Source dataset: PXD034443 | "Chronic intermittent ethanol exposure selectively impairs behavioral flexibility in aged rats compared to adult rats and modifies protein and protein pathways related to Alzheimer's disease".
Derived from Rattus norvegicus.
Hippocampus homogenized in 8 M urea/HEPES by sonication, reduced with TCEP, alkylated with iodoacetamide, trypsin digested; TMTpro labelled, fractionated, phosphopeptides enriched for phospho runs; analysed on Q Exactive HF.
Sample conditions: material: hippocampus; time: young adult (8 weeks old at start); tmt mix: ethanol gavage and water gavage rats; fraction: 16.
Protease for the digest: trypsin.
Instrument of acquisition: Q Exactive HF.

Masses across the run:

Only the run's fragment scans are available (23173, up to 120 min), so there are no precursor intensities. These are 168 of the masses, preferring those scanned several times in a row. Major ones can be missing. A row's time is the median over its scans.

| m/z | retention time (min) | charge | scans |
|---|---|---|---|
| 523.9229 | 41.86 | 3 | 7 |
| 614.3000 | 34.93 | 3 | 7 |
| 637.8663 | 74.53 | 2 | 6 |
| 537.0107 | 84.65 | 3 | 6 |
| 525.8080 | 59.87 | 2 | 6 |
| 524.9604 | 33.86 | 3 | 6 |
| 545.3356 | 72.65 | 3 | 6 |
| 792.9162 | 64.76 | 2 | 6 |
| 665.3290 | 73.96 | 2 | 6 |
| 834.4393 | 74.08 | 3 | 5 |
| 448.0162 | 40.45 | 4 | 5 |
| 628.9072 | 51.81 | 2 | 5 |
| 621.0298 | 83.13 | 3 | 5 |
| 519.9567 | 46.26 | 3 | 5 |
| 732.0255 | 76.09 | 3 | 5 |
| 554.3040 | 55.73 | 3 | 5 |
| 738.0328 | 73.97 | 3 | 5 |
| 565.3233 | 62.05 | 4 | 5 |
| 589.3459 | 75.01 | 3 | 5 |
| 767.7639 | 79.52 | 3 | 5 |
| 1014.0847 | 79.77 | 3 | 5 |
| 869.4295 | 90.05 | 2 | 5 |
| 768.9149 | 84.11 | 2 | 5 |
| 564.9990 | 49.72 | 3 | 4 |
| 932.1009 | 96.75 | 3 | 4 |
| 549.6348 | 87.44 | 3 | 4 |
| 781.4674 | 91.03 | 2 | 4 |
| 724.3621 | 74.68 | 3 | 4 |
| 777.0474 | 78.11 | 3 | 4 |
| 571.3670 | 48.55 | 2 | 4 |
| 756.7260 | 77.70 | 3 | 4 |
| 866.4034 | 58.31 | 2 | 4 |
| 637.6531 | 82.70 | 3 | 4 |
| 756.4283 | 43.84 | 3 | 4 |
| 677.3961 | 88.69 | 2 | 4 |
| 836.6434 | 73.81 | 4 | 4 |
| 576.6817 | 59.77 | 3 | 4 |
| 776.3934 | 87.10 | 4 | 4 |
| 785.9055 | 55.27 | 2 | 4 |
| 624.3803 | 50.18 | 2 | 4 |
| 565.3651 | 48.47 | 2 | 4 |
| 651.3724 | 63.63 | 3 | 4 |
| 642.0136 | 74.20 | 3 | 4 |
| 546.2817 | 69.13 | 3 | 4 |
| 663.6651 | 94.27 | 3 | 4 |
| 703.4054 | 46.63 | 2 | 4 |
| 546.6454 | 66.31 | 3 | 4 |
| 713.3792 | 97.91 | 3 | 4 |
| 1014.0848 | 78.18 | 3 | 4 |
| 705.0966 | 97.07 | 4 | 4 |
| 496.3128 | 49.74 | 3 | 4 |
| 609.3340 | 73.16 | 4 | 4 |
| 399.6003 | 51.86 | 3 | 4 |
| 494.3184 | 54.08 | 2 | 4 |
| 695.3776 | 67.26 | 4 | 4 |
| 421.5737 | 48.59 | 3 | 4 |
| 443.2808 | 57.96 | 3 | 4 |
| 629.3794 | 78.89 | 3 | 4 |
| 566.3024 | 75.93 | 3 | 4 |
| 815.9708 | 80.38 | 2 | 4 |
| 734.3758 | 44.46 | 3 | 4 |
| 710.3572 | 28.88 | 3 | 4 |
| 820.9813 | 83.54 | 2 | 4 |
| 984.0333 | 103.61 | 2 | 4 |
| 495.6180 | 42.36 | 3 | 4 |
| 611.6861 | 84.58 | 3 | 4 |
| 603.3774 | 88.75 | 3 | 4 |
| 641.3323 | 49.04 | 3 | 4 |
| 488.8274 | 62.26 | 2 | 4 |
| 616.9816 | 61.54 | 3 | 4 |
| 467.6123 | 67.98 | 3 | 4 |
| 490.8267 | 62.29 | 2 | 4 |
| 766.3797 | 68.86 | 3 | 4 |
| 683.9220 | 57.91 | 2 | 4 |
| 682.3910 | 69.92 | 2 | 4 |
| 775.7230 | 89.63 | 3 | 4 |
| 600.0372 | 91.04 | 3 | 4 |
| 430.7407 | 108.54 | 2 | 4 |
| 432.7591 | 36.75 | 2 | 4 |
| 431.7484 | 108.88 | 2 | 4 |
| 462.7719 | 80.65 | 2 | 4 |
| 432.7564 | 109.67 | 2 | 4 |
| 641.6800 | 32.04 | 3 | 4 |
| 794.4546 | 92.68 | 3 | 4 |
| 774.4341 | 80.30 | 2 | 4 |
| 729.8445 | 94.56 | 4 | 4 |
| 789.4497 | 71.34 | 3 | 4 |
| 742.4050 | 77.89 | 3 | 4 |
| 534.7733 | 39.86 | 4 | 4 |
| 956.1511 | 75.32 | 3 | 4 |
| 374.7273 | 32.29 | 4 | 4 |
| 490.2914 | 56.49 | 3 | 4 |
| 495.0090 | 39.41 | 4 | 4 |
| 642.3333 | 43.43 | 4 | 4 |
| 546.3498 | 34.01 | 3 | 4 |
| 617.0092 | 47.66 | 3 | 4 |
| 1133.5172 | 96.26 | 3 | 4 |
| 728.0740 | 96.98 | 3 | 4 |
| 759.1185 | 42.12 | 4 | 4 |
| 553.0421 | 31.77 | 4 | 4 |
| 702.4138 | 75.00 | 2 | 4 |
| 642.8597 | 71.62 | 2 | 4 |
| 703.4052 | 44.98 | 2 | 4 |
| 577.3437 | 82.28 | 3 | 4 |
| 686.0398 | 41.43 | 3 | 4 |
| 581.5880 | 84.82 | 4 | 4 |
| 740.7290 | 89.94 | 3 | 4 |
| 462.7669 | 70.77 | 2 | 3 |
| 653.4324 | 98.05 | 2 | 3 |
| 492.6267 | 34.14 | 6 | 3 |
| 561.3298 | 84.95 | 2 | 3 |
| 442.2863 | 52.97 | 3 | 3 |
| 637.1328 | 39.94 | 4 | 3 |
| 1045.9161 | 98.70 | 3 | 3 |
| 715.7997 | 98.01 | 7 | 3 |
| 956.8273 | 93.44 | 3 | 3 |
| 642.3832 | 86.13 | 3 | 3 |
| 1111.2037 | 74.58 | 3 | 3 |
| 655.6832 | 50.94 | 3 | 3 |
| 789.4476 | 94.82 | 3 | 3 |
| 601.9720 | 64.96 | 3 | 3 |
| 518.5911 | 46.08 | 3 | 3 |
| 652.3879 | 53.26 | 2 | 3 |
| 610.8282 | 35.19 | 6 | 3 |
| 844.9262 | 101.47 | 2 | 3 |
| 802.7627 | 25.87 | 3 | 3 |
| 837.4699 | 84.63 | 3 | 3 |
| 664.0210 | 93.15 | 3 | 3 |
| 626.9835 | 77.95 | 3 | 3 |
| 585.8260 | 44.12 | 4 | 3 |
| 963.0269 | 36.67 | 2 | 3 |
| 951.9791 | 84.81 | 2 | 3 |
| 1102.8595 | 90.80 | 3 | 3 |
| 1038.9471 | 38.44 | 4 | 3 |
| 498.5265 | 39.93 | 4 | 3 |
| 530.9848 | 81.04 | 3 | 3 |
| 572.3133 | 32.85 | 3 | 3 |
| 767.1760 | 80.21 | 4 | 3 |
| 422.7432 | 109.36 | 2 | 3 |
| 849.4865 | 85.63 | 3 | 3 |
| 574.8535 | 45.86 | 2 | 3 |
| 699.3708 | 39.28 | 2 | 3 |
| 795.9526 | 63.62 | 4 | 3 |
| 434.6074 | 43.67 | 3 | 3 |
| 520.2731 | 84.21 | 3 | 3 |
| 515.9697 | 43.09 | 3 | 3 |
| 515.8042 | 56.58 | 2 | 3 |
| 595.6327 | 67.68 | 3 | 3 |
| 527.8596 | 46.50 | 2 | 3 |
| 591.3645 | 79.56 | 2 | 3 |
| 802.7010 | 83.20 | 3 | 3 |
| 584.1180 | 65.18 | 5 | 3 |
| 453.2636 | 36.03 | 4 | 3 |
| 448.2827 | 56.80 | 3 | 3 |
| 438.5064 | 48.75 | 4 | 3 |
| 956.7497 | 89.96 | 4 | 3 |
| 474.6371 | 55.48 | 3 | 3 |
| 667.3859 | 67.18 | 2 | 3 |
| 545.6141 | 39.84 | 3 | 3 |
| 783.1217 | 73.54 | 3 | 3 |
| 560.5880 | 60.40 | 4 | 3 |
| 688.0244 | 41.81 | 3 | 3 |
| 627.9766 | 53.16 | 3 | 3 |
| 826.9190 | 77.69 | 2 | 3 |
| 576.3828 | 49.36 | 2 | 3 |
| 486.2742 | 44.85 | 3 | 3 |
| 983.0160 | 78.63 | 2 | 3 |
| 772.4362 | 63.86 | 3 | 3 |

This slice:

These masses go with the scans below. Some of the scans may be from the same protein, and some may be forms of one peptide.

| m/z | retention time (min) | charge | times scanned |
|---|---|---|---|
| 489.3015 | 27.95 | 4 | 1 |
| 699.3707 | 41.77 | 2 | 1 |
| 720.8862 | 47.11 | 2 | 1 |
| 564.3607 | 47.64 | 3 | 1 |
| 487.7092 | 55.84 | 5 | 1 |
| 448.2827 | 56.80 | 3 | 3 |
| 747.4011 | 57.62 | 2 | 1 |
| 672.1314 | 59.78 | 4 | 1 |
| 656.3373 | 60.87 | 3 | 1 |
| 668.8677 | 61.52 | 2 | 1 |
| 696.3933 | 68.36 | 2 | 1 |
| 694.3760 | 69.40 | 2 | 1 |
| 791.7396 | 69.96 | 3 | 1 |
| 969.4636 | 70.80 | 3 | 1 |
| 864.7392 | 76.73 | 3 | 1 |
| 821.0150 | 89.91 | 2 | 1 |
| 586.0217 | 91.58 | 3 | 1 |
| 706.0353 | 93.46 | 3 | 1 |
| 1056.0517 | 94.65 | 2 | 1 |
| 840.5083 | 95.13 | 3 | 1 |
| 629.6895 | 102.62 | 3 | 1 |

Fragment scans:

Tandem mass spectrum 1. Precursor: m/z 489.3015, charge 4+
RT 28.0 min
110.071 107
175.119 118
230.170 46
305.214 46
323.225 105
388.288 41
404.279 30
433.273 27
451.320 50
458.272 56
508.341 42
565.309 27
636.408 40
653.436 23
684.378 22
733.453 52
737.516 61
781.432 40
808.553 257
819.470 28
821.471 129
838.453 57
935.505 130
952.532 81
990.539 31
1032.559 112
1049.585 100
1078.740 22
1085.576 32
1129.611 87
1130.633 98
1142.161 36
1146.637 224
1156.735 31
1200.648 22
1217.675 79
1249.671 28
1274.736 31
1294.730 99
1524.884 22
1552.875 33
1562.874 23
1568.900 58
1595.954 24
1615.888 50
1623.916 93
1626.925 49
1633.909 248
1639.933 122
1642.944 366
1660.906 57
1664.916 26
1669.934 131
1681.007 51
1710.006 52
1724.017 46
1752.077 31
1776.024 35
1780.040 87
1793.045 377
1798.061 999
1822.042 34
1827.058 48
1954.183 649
Matched peaks: 1954.18 -> prec, 808.55 -> b2, 1146.64 -> y11, 935.51 -> y9-NH3, 175.12 -> y1, 1032.56 -> y10-NH3, 1049.59 -> y10, 1129.61 -> y11-NH3, 952.53 -> y9, 1217.68 -> y12, 737.52 -> b1, 838.45 -> y8-NH3, 458.27 -> y4, 1681.01 -> b11, 305.21 -> whole tag, 781.43 -> y7-NH3, 1156.74 -> b6, 565.31 -> y11-NH3++, 684.38 -> y6-NH3, 1200.65 -> y12-NH3
Candidate peptides:
* (+304.21)-K(+304.21)APPPGPSRPSVR 99%
Source protein: RCG36779 (rCG_36779, A6JSG8)

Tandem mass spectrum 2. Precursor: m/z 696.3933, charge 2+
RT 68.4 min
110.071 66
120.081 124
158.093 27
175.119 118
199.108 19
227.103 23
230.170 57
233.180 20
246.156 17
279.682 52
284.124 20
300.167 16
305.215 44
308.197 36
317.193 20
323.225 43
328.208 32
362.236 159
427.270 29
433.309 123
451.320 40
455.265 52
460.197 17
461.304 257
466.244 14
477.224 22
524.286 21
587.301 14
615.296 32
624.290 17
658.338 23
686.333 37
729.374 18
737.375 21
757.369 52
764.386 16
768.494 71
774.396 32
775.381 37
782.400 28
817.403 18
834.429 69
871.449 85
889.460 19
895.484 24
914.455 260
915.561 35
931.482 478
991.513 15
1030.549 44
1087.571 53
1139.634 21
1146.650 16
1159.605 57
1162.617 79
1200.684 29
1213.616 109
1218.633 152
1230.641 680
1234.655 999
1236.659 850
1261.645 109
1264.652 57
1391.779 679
Matched peaks: 1391.78 -> prec, 931.48 -> y8, 914.46 -> y8-NH3, 461.30 -> b2, 362.24 -> b1, 120.08 -> imm. F, 433.31 -> a2, 175.12 -> y1, 768.49 -> b5, 834.43 -> y7, 455.27 -> internal PPLF, 305.22 -> whole tag, 1030.55 -> y9, 686.33 -> internal PPLFC(+57.02)A, 308.20 -> internal PPL, 915.56 -> b6, 615.30 -> internal PPLFC(+57.02), 158.09 -> y1-NH3, 477.22 -> y4, 737.38 -> y6, 317.19 -> y3, 817.40 -> y7-NH3, 460.20 -> y4-NH3, 624.29 -> y5, 246.16 -> y2, 300.17 -> y3-NH3, 466.24 -> y8++
Candidate peptides:
* (+304.21)-GVPPLFC(+57.02)AAR 99%
Source protein: Protein TANC1 (Tanc1, Q6F6B3)

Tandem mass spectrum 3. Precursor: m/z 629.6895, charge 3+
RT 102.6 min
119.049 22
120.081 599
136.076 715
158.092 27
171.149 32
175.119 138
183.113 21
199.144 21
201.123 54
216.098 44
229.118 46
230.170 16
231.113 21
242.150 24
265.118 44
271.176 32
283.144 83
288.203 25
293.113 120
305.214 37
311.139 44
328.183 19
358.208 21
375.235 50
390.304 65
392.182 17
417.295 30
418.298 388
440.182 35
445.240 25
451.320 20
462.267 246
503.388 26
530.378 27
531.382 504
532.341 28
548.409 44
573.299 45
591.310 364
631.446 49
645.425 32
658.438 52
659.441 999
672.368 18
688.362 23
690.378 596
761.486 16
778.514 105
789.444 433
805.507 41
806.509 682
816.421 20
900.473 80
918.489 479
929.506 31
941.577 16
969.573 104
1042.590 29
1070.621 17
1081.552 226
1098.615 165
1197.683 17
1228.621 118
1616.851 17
Matched peaks: 659.44 -> b3, 136.08 -> imm. Y, 806.51 -> b4, 120.08 -> imm. F, 690.38 -> y6, 531.38 -> b2, 918.49 -> y8, 789.44 -> y7, 418.30 -> b1, 591.31 -> y5, 462.27 -> y4, 1081.55 -> y9, 1098.62 -> b6, 175.12 -> y1, 293.11 -> internal YE, 1228.62 -> y10, 778.51 -> a4, 969.57 -> b5, 283.14 -> internal FY-CO, 900.47 -> y8-H2O, 390.30 -> a1, 201.12 -> internal SL, 375.24 -> y3, 631.45 -> a3, 229.12 -> internal EV, 573.30 -> y5-H2O, 311.14 -> internal FY, 265.12 -> internal YE-CO, 305.21 -> whole tag, 440.18 -> internal FYE, 171.15 -> internal VV-CO, 271.18 -> y2-NH3, 158.09 -> y1-NH3, 503.39 -> a2, 288.20 -> y2, 445.24 -> y4-NH3, 242.15 -> internal IQ, 358.21 -> y3-NH3, 199.14 -> internal VV, 183.11 -> internal SL-H2O, 672.37 -> y6-H2O, 1070.62 -> a6, 1197.68 -> b7, 392.18 -> internal YEV, 941.58 -> a5
Candidate peptides:
* (+304.21)-LIQFYEVVESSLR 99%
Source protein: Spermatogenesis-associated protein 2 (Spata2, Q66HP6)

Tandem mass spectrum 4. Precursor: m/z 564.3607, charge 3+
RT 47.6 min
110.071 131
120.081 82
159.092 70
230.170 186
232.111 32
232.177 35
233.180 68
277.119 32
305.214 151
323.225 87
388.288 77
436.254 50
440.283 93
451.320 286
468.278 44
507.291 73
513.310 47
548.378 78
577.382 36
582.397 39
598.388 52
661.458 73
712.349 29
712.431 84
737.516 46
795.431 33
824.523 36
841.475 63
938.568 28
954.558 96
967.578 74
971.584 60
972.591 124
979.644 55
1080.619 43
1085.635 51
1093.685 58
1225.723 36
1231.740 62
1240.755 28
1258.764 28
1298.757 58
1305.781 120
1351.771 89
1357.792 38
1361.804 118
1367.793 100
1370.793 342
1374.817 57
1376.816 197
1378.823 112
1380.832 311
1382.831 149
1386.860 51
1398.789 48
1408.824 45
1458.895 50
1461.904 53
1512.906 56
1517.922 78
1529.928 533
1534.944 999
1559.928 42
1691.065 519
Matched peaks: 1691.07 -> prec, 451.32 -> y1, 305.21 -> whole tag, 954.56 -> y6, 120.08 -> imm. F, 841.48 -> y5, 1093.69 -> b5, 598.39 -> y2, 737.52 -> b1, 1240.76 -> b6
Candidate peptides:
* (+304.21)-K(+304.21)LGEGFK(+304.21) 75%
* (+304.21)-K(+304.21)LEGGFK(+304.21) 10%
* (+304.21)-K(+304.21)GEGIFK(+304.21) 5%
* none of these 10%
Source protein: heparosan-N-sulfate-glucuronate 5-epimerase (Glce, A6J572), if the peptide is right

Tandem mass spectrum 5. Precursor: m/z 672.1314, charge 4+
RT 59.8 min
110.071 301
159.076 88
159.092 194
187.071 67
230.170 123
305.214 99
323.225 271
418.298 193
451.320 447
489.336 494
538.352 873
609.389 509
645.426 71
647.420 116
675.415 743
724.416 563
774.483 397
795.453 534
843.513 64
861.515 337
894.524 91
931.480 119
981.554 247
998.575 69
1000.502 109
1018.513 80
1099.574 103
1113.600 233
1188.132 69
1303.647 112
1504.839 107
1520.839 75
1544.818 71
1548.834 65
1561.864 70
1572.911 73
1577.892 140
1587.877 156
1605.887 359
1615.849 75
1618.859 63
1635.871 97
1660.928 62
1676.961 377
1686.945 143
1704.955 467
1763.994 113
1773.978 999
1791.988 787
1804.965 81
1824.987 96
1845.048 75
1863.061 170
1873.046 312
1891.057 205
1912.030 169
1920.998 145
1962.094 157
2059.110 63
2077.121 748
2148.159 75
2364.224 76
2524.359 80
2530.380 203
Matched peaks: no assignments
Candidate peptides: unknown

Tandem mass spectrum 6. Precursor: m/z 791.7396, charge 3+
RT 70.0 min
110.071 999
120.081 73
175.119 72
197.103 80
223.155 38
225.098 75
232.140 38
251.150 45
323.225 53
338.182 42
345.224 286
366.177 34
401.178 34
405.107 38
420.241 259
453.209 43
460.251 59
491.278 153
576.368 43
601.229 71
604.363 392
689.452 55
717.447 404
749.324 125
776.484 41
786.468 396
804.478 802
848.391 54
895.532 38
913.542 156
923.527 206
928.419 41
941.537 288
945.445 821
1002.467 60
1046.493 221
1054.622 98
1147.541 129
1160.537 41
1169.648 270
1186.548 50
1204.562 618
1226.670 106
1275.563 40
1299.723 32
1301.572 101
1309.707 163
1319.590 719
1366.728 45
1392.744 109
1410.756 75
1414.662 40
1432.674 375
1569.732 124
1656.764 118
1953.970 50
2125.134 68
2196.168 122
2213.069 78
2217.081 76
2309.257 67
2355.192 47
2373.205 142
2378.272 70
Matched peaks: 110.07 -> imm. H, 945.45 -> y8, 804.48 -> b5, 1319.59 -> y12, 1204.56 -> y11, 717.45 -> b4, 786.47 -> b5-H2O, 604.36 -> b3, 1432.67 -> y13, 941.54 -> b6, 345.22 -> y3, 1169.65 -> b8, 420.24 -> b1, 1046.49 -> y9, 923.53 -> b6-H2O, 1309.71 -> b10-H2O, 913.54 -> a6, 491.28 -> b2, 2373.21 -> prec, 1147.54 -> y10, 749.32 -> y6, 1569.73 -> y14, 1656.76 -> y15, 1226.67 -> b9, 1301.57 -> y12-H2O, 1054.62 -> b7, 197.10 -> internal SH-CO, 225.10 -> internal SH, 1410.76 -> b11-H2O, 175.12 -> y1, 601.23 -> internal PVC(+57.02)ED, 460.25 -> y4, 689.45 -> a4, 848.39 -> y7, 1953.97 -> y18, 1186.55 -> y11-H2O, 251.15 -> internal HL, 453.21 -> internal SHLD, 576.37 -> a3, 338.18 -> internal ISH, 928.42 -> y8-NH3, 776.48 -> a5, 1414.66 -> y13-H2O, 405.11 -> internal C(+57.02)ED, 232.14 -> y2, 223.16 -> internal HL-CO, 366.18 -> internal HLD
Candidate peptides:
* (+304.21)-N(+0.98)ALISHLDGTTPVC(+57.02)EDIGR 99%
Source protein: Cytochrome b-c1 complex subunit 1, mitochondrial (Uqcrc1, Q68FY0)

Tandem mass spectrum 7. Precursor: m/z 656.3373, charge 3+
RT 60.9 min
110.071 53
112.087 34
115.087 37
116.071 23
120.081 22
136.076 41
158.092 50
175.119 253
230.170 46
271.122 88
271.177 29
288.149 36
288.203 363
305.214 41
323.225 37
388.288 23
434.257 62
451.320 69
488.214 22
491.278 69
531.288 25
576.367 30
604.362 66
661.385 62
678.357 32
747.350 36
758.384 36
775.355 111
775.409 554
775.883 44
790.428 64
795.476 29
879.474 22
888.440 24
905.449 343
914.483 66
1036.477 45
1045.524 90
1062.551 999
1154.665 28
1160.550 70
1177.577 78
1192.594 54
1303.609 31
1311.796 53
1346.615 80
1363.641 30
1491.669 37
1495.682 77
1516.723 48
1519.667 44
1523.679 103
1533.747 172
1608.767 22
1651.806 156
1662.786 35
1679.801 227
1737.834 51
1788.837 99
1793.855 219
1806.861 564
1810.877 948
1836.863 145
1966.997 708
Matched peaks: 1062.55 -> y8, 1967.00 -> prec, 775.41 -> y6, 288.20 -> y2, 905.45 -> b6, 175.12 -> y1, 1679.80 -> b12, 1533.75 -> y13, 1651.81 -> a12, 1045.52 -> y8-NH3, 1346.62 -> y11-NH3, 1177.58 -> y9, 1160.55 -> y9-NH3, 491.28 -> b2, 914.48 -> y7-NH3, 604.36 -> b3, 790.43 -> b5, 661.39 -> b4, 434.26 -> b1, 1192.59 -> b8, 158.09 -> y1-NH3, 1516.72 -> y13-NH3, 775.88 -> b11++, 305.21 -> whole tag, 758.38 -> y6-NH3, 288.15 -> internal MR, 1662.79 -> b12-NH3, 112.09 -> imm. R-NH3, 678.36 -> y5, 576.37 -> a3, 1363.64 -> y11, 271.18 -> y2-NH3, 531.29 -> y4, 888.44 -> b13-NH3++, 488.21 -> internal PFNE, 120.08 -> imm. F
Candidate peptides:
* (+304.21)-EGLGEDMRPFNELR 99%
Source protein: a variant or close relative of Protein TANC1 (Tanc1, Q6F6B3)

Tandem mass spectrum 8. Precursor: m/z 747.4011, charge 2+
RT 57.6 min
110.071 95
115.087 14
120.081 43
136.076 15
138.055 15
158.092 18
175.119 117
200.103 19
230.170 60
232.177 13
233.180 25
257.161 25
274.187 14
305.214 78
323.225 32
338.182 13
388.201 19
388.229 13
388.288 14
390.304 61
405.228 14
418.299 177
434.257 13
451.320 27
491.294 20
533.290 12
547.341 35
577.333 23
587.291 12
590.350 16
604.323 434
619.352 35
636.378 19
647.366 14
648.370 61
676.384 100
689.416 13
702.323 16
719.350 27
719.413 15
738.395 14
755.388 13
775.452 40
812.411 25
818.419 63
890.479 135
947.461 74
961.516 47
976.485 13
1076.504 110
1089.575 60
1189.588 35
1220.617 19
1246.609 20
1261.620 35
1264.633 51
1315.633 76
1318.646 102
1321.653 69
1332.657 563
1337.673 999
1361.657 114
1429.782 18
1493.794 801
Matched peaks: 1493.79 -> prec, 604.32 -> y5, 418.30 -> b1, 890.48 -> b5, 175.12 -> y1, 1076.50 -> y9, 676.38 -> b3, 305.21 -> whole tag, 947.46 -> y8, 818.42 -> y7, 390.30 -> a1, 1089.58 -> b7, 961.52 -> b6, 775.45 -> b4, 547.34 -> b2, 719.35 -> y6, 257.16 -> y2-NH3, 388.20 -> y3-NH3, 1220.62 -> b8, 158.09 -> y1-NH3, 702.32 -> y6-NH3, 405.23 -> y3, 738.40 -> prec-H2O++, 274.19 -> y2, 533.29 -> y4
Candidate peptides:
* (+304.21)-IEEVDAQMVR 99%
Source protein: Cytochrome b-c1 complex subunit 1, mitochondrial (Uqcrc1, Q68FY0)

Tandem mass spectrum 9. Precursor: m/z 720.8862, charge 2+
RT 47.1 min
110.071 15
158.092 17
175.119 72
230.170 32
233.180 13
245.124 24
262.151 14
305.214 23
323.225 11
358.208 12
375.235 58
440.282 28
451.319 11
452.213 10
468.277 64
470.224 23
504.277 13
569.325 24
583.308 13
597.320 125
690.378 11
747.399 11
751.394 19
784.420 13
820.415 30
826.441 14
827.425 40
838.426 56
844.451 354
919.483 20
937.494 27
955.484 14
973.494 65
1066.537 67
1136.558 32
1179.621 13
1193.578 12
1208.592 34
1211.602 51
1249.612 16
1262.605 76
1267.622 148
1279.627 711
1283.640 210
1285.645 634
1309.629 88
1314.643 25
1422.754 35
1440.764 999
Matched peaks: 1440.76 -> prec, 844.45 -> y8, 597.32 -> b2, 175.12 -> y1, 1066.54 -> b7, 973.49 -> y9, 468.28 -> b1, 375.24 -> y3, 838.43 -> b5, 827.43 -> y8-NH3, 820.42 -> b5-H2O, 440.28 -> a1, 937.49 -> b6, 569.33 -> a2, 245.12 -> y2-NH3, 470.22 -> internal PGSVE, 305.21 -> whole tag, 919.48 -> b6-H2O, 751.39 -> b4, 158.09 -> y1-NH3, 955.48 -> y9-H2O, 826.44 -> y8-H2O, 262.15 -> y2, 1179.62 -> b8, 583.31 -> internal PGSVEL, 504.28 -> y4, 358.21 -> y3-NH3, 690.38 -> y6, 747.40 -> y7
Candidate peptides:
* (+304.21)-YEPGSVELSR 99%
Source protein: Trimeric intracellular cation channel type A (Tmem38a, A6ZIQ8)

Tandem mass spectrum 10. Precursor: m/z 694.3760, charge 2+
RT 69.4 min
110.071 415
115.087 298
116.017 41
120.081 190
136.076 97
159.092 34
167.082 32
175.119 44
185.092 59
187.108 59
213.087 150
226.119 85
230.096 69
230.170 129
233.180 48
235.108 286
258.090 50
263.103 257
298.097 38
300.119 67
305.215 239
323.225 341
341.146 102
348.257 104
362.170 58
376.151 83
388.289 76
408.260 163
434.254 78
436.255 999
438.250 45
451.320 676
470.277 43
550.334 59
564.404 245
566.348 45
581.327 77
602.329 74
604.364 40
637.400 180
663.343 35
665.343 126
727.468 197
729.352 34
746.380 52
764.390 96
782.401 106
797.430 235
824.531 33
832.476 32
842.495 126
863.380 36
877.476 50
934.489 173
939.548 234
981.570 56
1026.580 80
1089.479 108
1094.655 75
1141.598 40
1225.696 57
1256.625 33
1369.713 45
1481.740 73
Matched peaks: 451.32 -> y1, 235.11 -> a2, 263.10 -> b2, 564.40 -> y2, 305.22 -> whole tag, 939.55 -> y5, 727.47 -> y3, 120.08 -> imm. F, 842.50 -> y4, 136.08 -> imm. Y, 376.15 -> internal PDY, 1026.58 -> y6, 300.12 -> internal SPD, 362.17 -> b3, 470.28 -> y5++
Candidate peptides:
* DFVSPDYLK(+304.21) 99%
Source protein: Glycerophosphodiester phosphodiesterase 1 (Gde1, Q9JL55)

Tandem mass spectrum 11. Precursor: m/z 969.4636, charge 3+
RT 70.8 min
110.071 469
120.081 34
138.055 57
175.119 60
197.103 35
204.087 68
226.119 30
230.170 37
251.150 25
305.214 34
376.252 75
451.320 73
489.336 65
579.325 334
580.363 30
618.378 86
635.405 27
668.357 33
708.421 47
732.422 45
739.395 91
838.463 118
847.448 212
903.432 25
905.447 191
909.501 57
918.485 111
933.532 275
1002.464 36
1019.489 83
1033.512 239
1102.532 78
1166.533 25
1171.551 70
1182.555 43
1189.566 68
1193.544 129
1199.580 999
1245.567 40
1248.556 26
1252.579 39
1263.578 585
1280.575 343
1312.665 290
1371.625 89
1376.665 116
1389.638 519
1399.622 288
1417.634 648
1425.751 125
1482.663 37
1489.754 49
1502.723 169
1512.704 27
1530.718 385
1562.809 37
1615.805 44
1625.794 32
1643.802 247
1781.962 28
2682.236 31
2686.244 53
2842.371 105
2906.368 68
Matched peaks: 1199.58 -> y11-CH4SO, 1417.63 -> b10, 1263.58 -> y11, 1389.64 -> a10, 110.07 -> imm. H, 1530.72 -> b11, 1280.58 -> b9, 579.33 -> y5, 1312.67 -> y12-CH4SO, 1399.62 -> b10-H2O, 1643.80 -> b12, 1033.51 -> b7, 847.45 -> b5, 905.45 -> y8, 1502.72 -> a11, 1193.54 -> b8, 1425.75 -> y13-CH4SO, 1376.67 -> y12, 918.49 -> b6, 618.38 -> b3, 1019.49 -> y9, 1102.53 -> y10-CH4SO, 376.25 -> b1, 2906.37 -> prec, 489.34 -> b2, 175.12 -> y1, 1489.75 -> y13, 732.42 -> b4, 1615.81 -> a12, 1245.57 -> y11-H2O, 1252.58 -> a9, 1562.81 -> y14-CH4SO, 1002.46 -> y9-NH3, 120.08 -> imm. F, 305.21 -> whole tag, 1625.79 -> b12-H2O, 1512.70 -> b11-H2O, 1166.53 -> y10, 251.15 -> internal HL
Candidate peptides:
* (+304.21)-ALENDADC(+57.02)SHLLPM(+15.99)NPNDGSLFR 99%
Source protein: Plastin 1 (Pls1, A0A0G2QC04)

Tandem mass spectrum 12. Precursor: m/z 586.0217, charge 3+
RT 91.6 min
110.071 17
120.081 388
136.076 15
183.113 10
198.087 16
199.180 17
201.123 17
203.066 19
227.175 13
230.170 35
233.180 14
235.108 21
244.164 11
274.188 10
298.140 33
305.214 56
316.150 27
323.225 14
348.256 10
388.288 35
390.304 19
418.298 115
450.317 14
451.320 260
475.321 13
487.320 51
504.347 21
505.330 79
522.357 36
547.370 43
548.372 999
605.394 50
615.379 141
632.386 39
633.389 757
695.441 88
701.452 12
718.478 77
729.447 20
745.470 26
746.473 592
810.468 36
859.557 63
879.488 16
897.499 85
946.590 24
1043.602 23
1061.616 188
Matched peaks: 548.37 -> y2, 633.39 -> b3, 746.47 -> b4, 120.08 -> imm. F, 451.32 -> y1, 1061.62 -> b7, 615.38 -> b3-H2O, 418.30 -> b1, 695.44 -> y3, 897.50 -> y5, 505.33 -> b2, 718.48 -> a4, 859.56 -> b5, 305.21 -> whole tag, 487.32 -> b2-H2O, 605.39 -> a3, 810.47 -> y4, 298.14 -> internal LSD-H2O, 316.15 -> internal LSD, 946.59 -> b6, 1043.60 -> b7-H2O, 729.45 -> b4-NH3, 390.30 -> a1, 203.07 -> internal SD, 201.12 -> internal LS, 199.18 -> internal IL-CO, 879.49 -> y5-H2O, 227.18 -> internal IL, 183.11 -> internal LS-H2O
Candidate peptides:
* (+304.21)-LSQILSDFPK(+304.21) 99%
Source protein: GTP-binding protein 4 (Gtpbp4, Q99P77)

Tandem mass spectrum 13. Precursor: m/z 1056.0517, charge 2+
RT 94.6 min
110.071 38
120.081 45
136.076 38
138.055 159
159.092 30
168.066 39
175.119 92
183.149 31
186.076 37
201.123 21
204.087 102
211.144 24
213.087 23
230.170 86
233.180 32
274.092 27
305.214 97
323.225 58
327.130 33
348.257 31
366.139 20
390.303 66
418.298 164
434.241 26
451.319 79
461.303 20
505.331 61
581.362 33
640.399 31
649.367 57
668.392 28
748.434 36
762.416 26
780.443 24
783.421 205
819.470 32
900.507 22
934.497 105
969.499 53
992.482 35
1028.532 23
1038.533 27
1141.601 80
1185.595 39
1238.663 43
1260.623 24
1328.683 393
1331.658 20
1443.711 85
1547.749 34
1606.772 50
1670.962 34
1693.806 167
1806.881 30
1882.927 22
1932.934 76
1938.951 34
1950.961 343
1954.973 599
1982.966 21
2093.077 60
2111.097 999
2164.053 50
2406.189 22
Matched peaks: no assignments
Candidate peptides: no confident match

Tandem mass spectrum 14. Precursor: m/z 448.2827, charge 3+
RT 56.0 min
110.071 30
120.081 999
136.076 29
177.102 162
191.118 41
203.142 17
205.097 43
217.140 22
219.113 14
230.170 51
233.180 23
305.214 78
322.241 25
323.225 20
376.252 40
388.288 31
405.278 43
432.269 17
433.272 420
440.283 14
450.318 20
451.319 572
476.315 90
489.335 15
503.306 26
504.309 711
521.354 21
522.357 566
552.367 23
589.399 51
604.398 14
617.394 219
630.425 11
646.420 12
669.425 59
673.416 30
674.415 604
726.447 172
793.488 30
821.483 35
Matched peaks: 120.08 -> imm. F, 504.31 -> b2, 674.42 -> b4, 451.32 -> y1, 522.36 -> y2, 433.27 -> b1, 617.39 -> b3, 726.45 -> y4, 177.10 -> internal GF-CO, 476.32 -> a2, 305.21 -> whole tag, 669.43 -> y3, 589.40 -> a3, 405.28 -> a1, 205.10 -> internal GF, 191.12 -> internal FA-CO, 821.48 -> b5, 793.49 -> a5, 219.11 -> internal FA, 646.42 -> a4
Candidate peptides:
* (+304.21)-QALGFAK(+304.21) 99%
Source protein: Long-chain-fatty-acid--CoA ligase ACSBG1 (Acsbg1, Q924N5)

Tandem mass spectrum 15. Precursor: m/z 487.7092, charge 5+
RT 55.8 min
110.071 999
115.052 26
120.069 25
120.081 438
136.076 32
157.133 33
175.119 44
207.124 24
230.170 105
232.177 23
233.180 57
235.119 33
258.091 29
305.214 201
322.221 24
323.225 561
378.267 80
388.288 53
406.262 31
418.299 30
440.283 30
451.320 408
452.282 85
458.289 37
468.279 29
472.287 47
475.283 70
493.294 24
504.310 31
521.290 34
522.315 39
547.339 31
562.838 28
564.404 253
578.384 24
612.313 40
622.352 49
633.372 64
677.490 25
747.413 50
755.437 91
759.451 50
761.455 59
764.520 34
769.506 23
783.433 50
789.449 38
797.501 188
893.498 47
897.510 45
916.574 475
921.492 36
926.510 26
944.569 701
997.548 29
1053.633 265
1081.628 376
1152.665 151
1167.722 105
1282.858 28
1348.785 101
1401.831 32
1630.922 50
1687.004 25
Matched peaks: 451.32 -> y1, 564.40 -> y2, 305.21 -> whole tag, 475.28 -> b2-H2O, 677.49 -> y3, 1687.00 -> b9, 578.38 -> a3, 493.29 -> b2
Candidate peptides:
* (+304.21)-STLLEK(+304.21)DIRAILK(+304.21) and a sodium ion in place of a proton (+21.982 Da), position not fixed by the fragments 40%
* none of these 60%
Source protein: Spermatogenesis-associated protein 2 (Spata2, Q66HP6), if the peptide is right

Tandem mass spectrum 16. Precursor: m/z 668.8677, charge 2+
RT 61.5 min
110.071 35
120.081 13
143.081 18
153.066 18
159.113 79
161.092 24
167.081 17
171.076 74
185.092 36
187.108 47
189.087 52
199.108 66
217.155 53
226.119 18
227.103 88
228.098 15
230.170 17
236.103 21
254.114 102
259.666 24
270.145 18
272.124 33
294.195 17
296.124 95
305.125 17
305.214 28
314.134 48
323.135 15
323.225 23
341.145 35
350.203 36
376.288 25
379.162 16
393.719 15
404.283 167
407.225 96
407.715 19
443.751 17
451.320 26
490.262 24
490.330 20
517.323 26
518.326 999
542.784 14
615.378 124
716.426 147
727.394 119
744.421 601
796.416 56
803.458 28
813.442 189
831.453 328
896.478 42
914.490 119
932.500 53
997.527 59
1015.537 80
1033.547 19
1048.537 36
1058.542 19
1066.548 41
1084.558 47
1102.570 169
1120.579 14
Matched peaks: 518.33 -> b2, 744.42 -> b4, 831.45 -> b5, 813.44 -> b5-H2O, 1102.57 -> b8-H2O, 404.28 -> b1, 716.43 -> a4, 615.38 -> b3, 727.39 -> b4-NH3, 914.49 -> b6-H2O, 296.12 -> internal PES-H2O, 227.10 -> internal PE, 1015.54 -> b7-H2O, 159.11 -> internal SV-CO, 171.08 -> internal ST-H2O, 199.11 -> internal PE-CO, 932.50 -> b6, 217.16 -> y2, 189.09 -> internal ST, 314.13 -> internal PES, 187.11 -> internal SV, 341.15 -> internal NPE, 305.21 -> whole tag, 803.46 -> a5, 376.29 -> a1, 161.09 -> internal ST-CO, 490.33 -> a2, 1033.55 -> b7, 323.14 -> internal NPE-H2O, 1120.58 -> b8
Candidate peptides:
* (+304.21)-VNPESTTSVV 99%
Source protein: Exocyst complex component 8 (Exoc8, O54924)

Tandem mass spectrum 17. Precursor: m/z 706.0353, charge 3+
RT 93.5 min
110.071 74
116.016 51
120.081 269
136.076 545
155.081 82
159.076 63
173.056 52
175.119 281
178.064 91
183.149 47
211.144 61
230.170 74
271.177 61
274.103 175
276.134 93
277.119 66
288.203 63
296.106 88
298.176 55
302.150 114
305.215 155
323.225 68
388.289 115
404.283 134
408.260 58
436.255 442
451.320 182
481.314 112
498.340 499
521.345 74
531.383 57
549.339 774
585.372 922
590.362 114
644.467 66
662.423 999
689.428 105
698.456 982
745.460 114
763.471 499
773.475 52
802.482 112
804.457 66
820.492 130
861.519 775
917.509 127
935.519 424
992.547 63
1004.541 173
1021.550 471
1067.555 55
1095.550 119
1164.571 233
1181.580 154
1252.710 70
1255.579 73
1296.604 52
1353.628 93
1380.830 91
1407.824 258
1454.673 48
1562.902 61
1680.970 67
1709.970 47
Matched peaks: 662.42 -> b3, 698.46 -> y6, 585.37 -> y5, 861.52 -> y7, 549.34 -> b2, 136.08 -> imm. Y, 763.47 -> b4, 498.34 -> y4, 1021.55 -> y8, 436.26 -> b1, 935.52 -> b6, 175.12 -> y1, 274.10 -> internal TGD, 305.22 -> whole tag, 1181.58 -> y9, 820.49 -> b5, 917.51 -> b6-H2O, 1095.55 -> b7, 745.46 -> b4-H2O, 481.31 -> y4-NH3, 802.48 -> b5-H2O, 1353.63 -> y11, 521.35 -> a2, 1255.58 -> b8, 159.08 -> internal TG, 288.20 -> y2, 211.14 -> internal PL, 271.18 -> y2-NH3, 408.26 -> a1, 298.18 -> internal LSP, 1067.56 -> a7, 1296.60 -> y10, 173.06 -> internal GD, 1454.67 -> y12, 183.15 -> internal PL-CO
Candidate peptides:
* (+304.21)-MILTGDC(+57.02)C(+57.02)YLSPLLR 99%
Source protein: Phospholipid phosphatase-related protein type 1 (Plppr1, Q6WAY2)

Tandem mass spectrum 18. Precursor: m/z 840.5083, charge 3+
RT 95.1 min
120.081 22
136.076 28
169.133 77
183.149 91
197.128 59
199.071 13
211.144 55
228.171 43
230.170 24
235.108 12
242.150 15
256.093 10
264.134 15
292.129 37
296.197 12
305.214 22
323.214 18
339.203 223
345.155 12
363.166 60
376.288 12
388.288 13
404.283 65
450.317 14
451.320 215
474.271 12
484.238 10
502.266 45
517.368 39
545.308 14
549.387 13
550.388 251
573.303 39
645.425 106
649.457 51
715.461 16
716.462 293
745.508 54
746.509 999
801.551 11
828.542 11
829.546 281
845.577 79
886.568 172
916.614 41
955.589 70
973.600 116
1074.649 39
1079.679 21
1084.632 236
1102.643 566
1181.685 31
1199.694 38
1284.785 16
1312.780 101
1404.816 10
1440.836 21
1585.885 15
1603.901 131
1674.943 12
Matched peaks: 746.51 -> y4, 1102.64 -> b8, 716.46 -> b4, 829.55 -> b5, 550.39 -> y2, 1084.63 -> b8-H2O, 339.20 -> internal PIQ, 451.32 -> y1, 886.57 -> b6, 1603.90 -> b12, 973.60 -> b7, 645.43 -> b3, 1312.78 -> b10, 183.15 -> internal PI-CO, 845.58 -> y5, 169.13 -> internal VP-CO, 955.59 -> b7-H2O, 404.28 -> b1, 363.17 -> internal QYA, 197.13 -> internal VP, 211.14 -> internal PI, 649.46 -> y3, 502.27 -> internal PIQY, 916.61 -> y6, 517.37 -> b2, 1074.65 -> a8, 573.30 -> internal PIQYA, 1199.69 -> b9, 292.13 -> internal QY, 1181.69 -> b9-H2O, 136.08 -> imm. Y, 305.21 -> whole tag, 1079.68 -> y7, 1440.84 -> b11, 1284.79 -> a10, 264.13 -> internal QY-CO, 1585.89 -> b12-H2O, 242.15 -> internal LQ, 296.20 -> internal VPV, 376.29 -> a1, 1674.94 -> b13, 235.11 -> internal YA, 801.55 -> a5
Candidate peptides:
* (+304.21)-VLQALGSEPIQYAVPVVK(+304.21) 99%
Source protein: Unconventional myosin-Ic (Myo1c, Q63355)

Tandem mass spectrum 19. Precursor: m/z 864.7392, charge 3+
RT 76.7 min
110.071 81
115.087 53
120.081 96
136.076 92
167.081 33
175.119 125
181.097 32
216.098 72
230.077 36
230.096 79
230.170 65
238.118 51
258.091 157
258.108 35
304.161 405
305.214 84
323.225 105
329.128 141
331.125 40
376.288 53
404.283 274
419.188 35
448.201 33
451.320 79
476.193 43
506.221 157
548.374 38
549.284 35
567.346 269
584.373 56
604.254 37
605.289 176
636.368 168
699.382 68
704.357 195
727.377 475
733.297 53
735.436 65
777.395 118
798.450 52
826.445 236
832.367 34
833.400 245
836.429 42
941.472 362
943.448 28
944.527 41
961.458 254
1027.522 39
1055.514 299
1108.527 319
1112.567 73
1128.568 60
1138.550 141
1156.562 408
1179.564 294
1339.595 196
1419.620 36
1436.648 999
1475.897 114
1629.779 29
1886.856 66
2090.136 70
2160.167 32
Matched peaks: 1436.65 -> y12, 727.38 -> b3, 1156.56 -> b7, 304.16 -> y2, 941.47 -> b5, 1108.53 -> y9, 1055.51 -> b6, 1179.56 -> y10, 404.28 -> b1, 567.35 -> b2, 961.46 -> y8, 833.40 -> y7, 826.45 -> b4, 1339.60 -> y11, 704.36 -> y6, 605.29 -> y5, 506.22 -> y4, 258.09 -> internal PC(+57.02), 329.13 -> internal PC(+57.02)A, 1138.55 -> b7-H2O, 175.12 -> y1, 120.08 -> imm. F, 136.08 -> imm. Y, 305.21 -> whole tag, 230.10 -> internal PC(+57.02)-CO, 216.10 -> internal NT, 699.38 -> a3, 1128.57 -> a7, 376.29 -> a1, 733.30 -> internal PC(+57.02)AFQE, 798.45 -> a4, 476.19 -> internal PC(+57.02)AF, 331.13 -> internal DNT, 1027.52 -> a6, 604.25 -> internal PC(+57.02)AFQ, 230.08 -> internal DN, 1419.62 -> y12-NH3, 258.11 -> internal QE, 419.19 -> y3, 943.45 -> y8-H2O
Candidate peptides:
* (+304.21)-VYC(+57.02)VDNTPC(+57.02)AFQEVVSDER 99%
Source protein: Netrin receptor UNC5D (Unc5d, F1LW30)

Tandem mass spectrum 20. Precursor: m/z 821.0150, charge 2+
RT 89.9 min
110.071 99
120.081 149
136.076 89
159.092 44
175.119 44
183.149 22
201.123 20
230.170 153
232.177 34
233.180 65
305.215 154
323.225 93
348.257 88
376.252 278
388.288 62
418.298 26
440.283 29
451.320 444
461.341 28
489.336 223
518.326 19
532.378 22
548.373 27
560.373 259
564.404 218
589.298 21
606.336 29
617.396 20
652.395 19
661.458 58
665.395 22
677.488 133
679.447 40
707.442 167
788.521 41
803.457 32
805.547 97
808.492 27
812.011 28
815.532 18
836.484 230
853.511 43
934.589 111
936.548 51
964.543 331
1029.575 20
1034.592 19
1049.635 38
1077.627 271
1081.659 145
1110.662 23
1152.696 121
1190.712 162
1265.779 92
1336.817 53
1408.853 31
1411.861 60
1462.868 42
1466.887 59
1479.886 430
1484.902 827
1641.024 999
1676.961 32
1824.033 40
Matched peaks: 1641.02 -> prec, 451.32 -> y1, 964.54 -> b6, 376.25 -> b1, 1077.63 -> b7, 560.37 -> b3, 836.48 -> b5, 489.34 -> b2, 564.40 -> y2, 707.44 -> b4, 1190.71 -> b8, 305.22 -> whole tag, 120.08 -> imm. F, 1081.66 -> y6, 677.49 -> y3, 1152.70 -> y7, 934.59 -> y5, 805.55 -> y4, 1265.78 -> y8, 348.26 -> a1, 936.55 -> a6, 788.52 -> y4-NH3, 679.45 -> a4, 1049.64 -> a7, 461.34 -> a2, 812.01 -> prec-H2O++, 808.49 -> a5, 532.38 -> a3
Candidate peptides:
* (+304.21)-ALAFEQLLK(+304.21) 60%
* (+304.21)-ALAFEQIIK(+304.21) 40%
Leucine and isoleucine cannot be told apart here.
Source protein: Cytoplasmic dynein 2 heavy chain 1 (Dync2h1, Q9JJ79)

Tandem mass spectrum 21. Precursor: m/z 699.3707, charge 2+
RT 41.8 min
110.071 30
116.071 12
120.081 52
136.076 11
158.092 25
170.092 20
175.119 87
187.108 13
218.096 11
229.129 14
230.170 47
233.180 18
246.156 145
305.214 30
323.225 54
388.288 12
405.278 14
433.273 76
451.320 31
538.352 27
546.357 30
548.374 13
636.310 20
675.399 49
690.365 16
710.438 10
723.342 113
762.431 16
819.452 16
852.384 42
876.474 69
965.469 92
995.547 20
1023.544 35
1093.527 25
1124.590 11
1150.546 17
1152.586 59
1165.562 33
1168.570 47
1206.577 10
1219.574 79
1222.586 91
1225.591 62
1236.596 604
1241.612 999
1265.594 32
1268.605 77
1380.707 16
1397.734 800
Matched peaks: 1397.73 -> prec, 246.16 -> y2, 723.34 -> y7, 965.47 -> y9, 175.12 -> y1, 433.27 -> b1, 876.47 -> b6, 1152.59 -> b8, 120.08 -> imm. F, 675.40 -> b3, 852.38 -> y8, 1023.54 -> b7, 305.21 -> whole tag, 546.36 -> b2, 158.09 -> y1-NH3, 636.31 -> y6, 995.55 -> a7, 690.37 -> prec-H2O++, 762.43 -> b4, 819.45 -> b5, 405.28 -> a1, 229.13 -> y2-NH3, 1124.59 -> a8
Candidate peptides:
* (+304.21)-QLESGGFEAR 99%
Source protein: Exocyst complex component 8 (Exoc8, O54924)

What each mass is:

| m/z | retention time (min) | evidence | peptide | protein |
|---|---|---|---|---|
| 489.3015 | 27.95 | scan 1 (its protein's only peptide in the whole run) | (+304.21)-K(+304.21)APPPGPSRPSVR | RCG36779 (A6JSG8) (rests on one peptide) |
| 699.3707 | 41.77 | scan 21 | (+304.21)-QLESGGFEAR | Exoc8 |
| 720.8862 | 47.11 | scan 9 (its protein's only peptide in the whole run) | (+304.21)-YEPGSVELSR | Tmem38a (rests on one peptide) |
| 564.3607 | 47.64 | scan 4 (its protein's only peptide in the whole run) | (+304.21)-K(+304.21)LGEGFK(+304.21) (uncertain) | Glce, if the peptide is right (rests on one peptide) |
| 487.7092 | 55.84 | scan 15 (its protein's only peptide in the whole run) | (+304.21)-STLLEK(+304.21)DIRAILK(+304.21) plus a sodium ion in place of a proton (+21.982 Da), site not determined (only a guess) | Spata2, if the peptide is right (rests on one peptide) |
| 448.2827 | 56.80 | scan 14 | (+304.21)-QALGFAK(+304.21) | Acsbg1 |
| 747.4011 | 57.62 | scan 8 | (+304.21)-IEEVDAQMVR | Uqcrc1 |
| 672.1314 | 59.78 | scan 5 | not assigned | - |
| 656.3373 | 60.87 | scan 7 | (+304.21)-EGLGEDMRPFNELR | a variant or close relative of Tanc1 |
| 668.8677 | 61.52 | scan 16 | (+304.21)-VNPESTTSVV | Exoc8 |
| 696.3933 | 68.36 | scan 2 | (+304.21)-GVPPLFC(+57.02)AAR | Tanc1 |
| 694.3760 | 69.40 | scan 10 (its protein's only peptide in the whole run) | DFVSPDYLK(+304.21) | Gde1 (rests on one peptide) |
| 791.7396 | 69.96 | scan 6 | (+304.21)-N(+0.98)ALISHLDGTTPVC(+57.02)EDIGR | Uqcrc1 |
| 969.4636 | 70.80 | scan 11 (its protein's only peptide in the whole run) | (+304.21)-ALENDADC(+57.02)SHLLPM(+15.99)NPNDGSLFR | Pls1 (rests on one peptide) |
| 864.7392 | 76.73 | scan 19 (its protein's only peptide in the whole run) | (+304.21)-VYC(+57.02)VDNTPC(+57.02)AFQEVVSDER | Unc5d (rests on one peptide) |
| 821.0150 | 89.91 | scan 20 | (+304.21)-ALAFEQLLK(+304.21) (I or L uncertain) | Dync2h1 |
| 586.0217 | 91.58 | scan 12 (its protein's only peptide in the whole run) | (+304.21)-LSQILSDFPK(+304.21) | Gtpbp4 (rests on one peptide) |
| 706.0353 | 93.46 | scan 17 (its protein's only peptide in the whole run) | (+304.21)-MILTGDC(+57.02)C(+57.02)YLSPLLR | Plppr1 (rests on one peptide) |
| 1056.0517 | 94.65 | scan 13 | not assigned | - |
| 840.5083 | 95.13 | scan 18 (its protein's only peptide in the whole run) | (+304.21)-VLQALGSEPIQYAVPVVK(+304.21) | Myo1c (rests on one peptide) |
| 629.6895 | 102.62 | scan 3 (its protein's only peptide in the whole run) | (+304.21)-LIQFYEVVESSLR | Spata2 (rests on one peptide) |

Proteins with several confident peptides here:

- Scans 2 and 7: 2 peptides of Protein TANC1 (Tanc1, Q6F6B3) or of its close relatives.
- Scans 6 and 8: 2 peptides of Cytochrome b-c1 complex subunit 1, mitochondrial (Uqcrc1, Q68FY0). These scans cover residues 397-415 and 433-442 of its 480 residues.
- Scans 16 and 21: 2 peptides of Exocyst complex component 8 (Exoc8, O54924). These scans cover residues 12-21 and 707-716 of its 716 residues.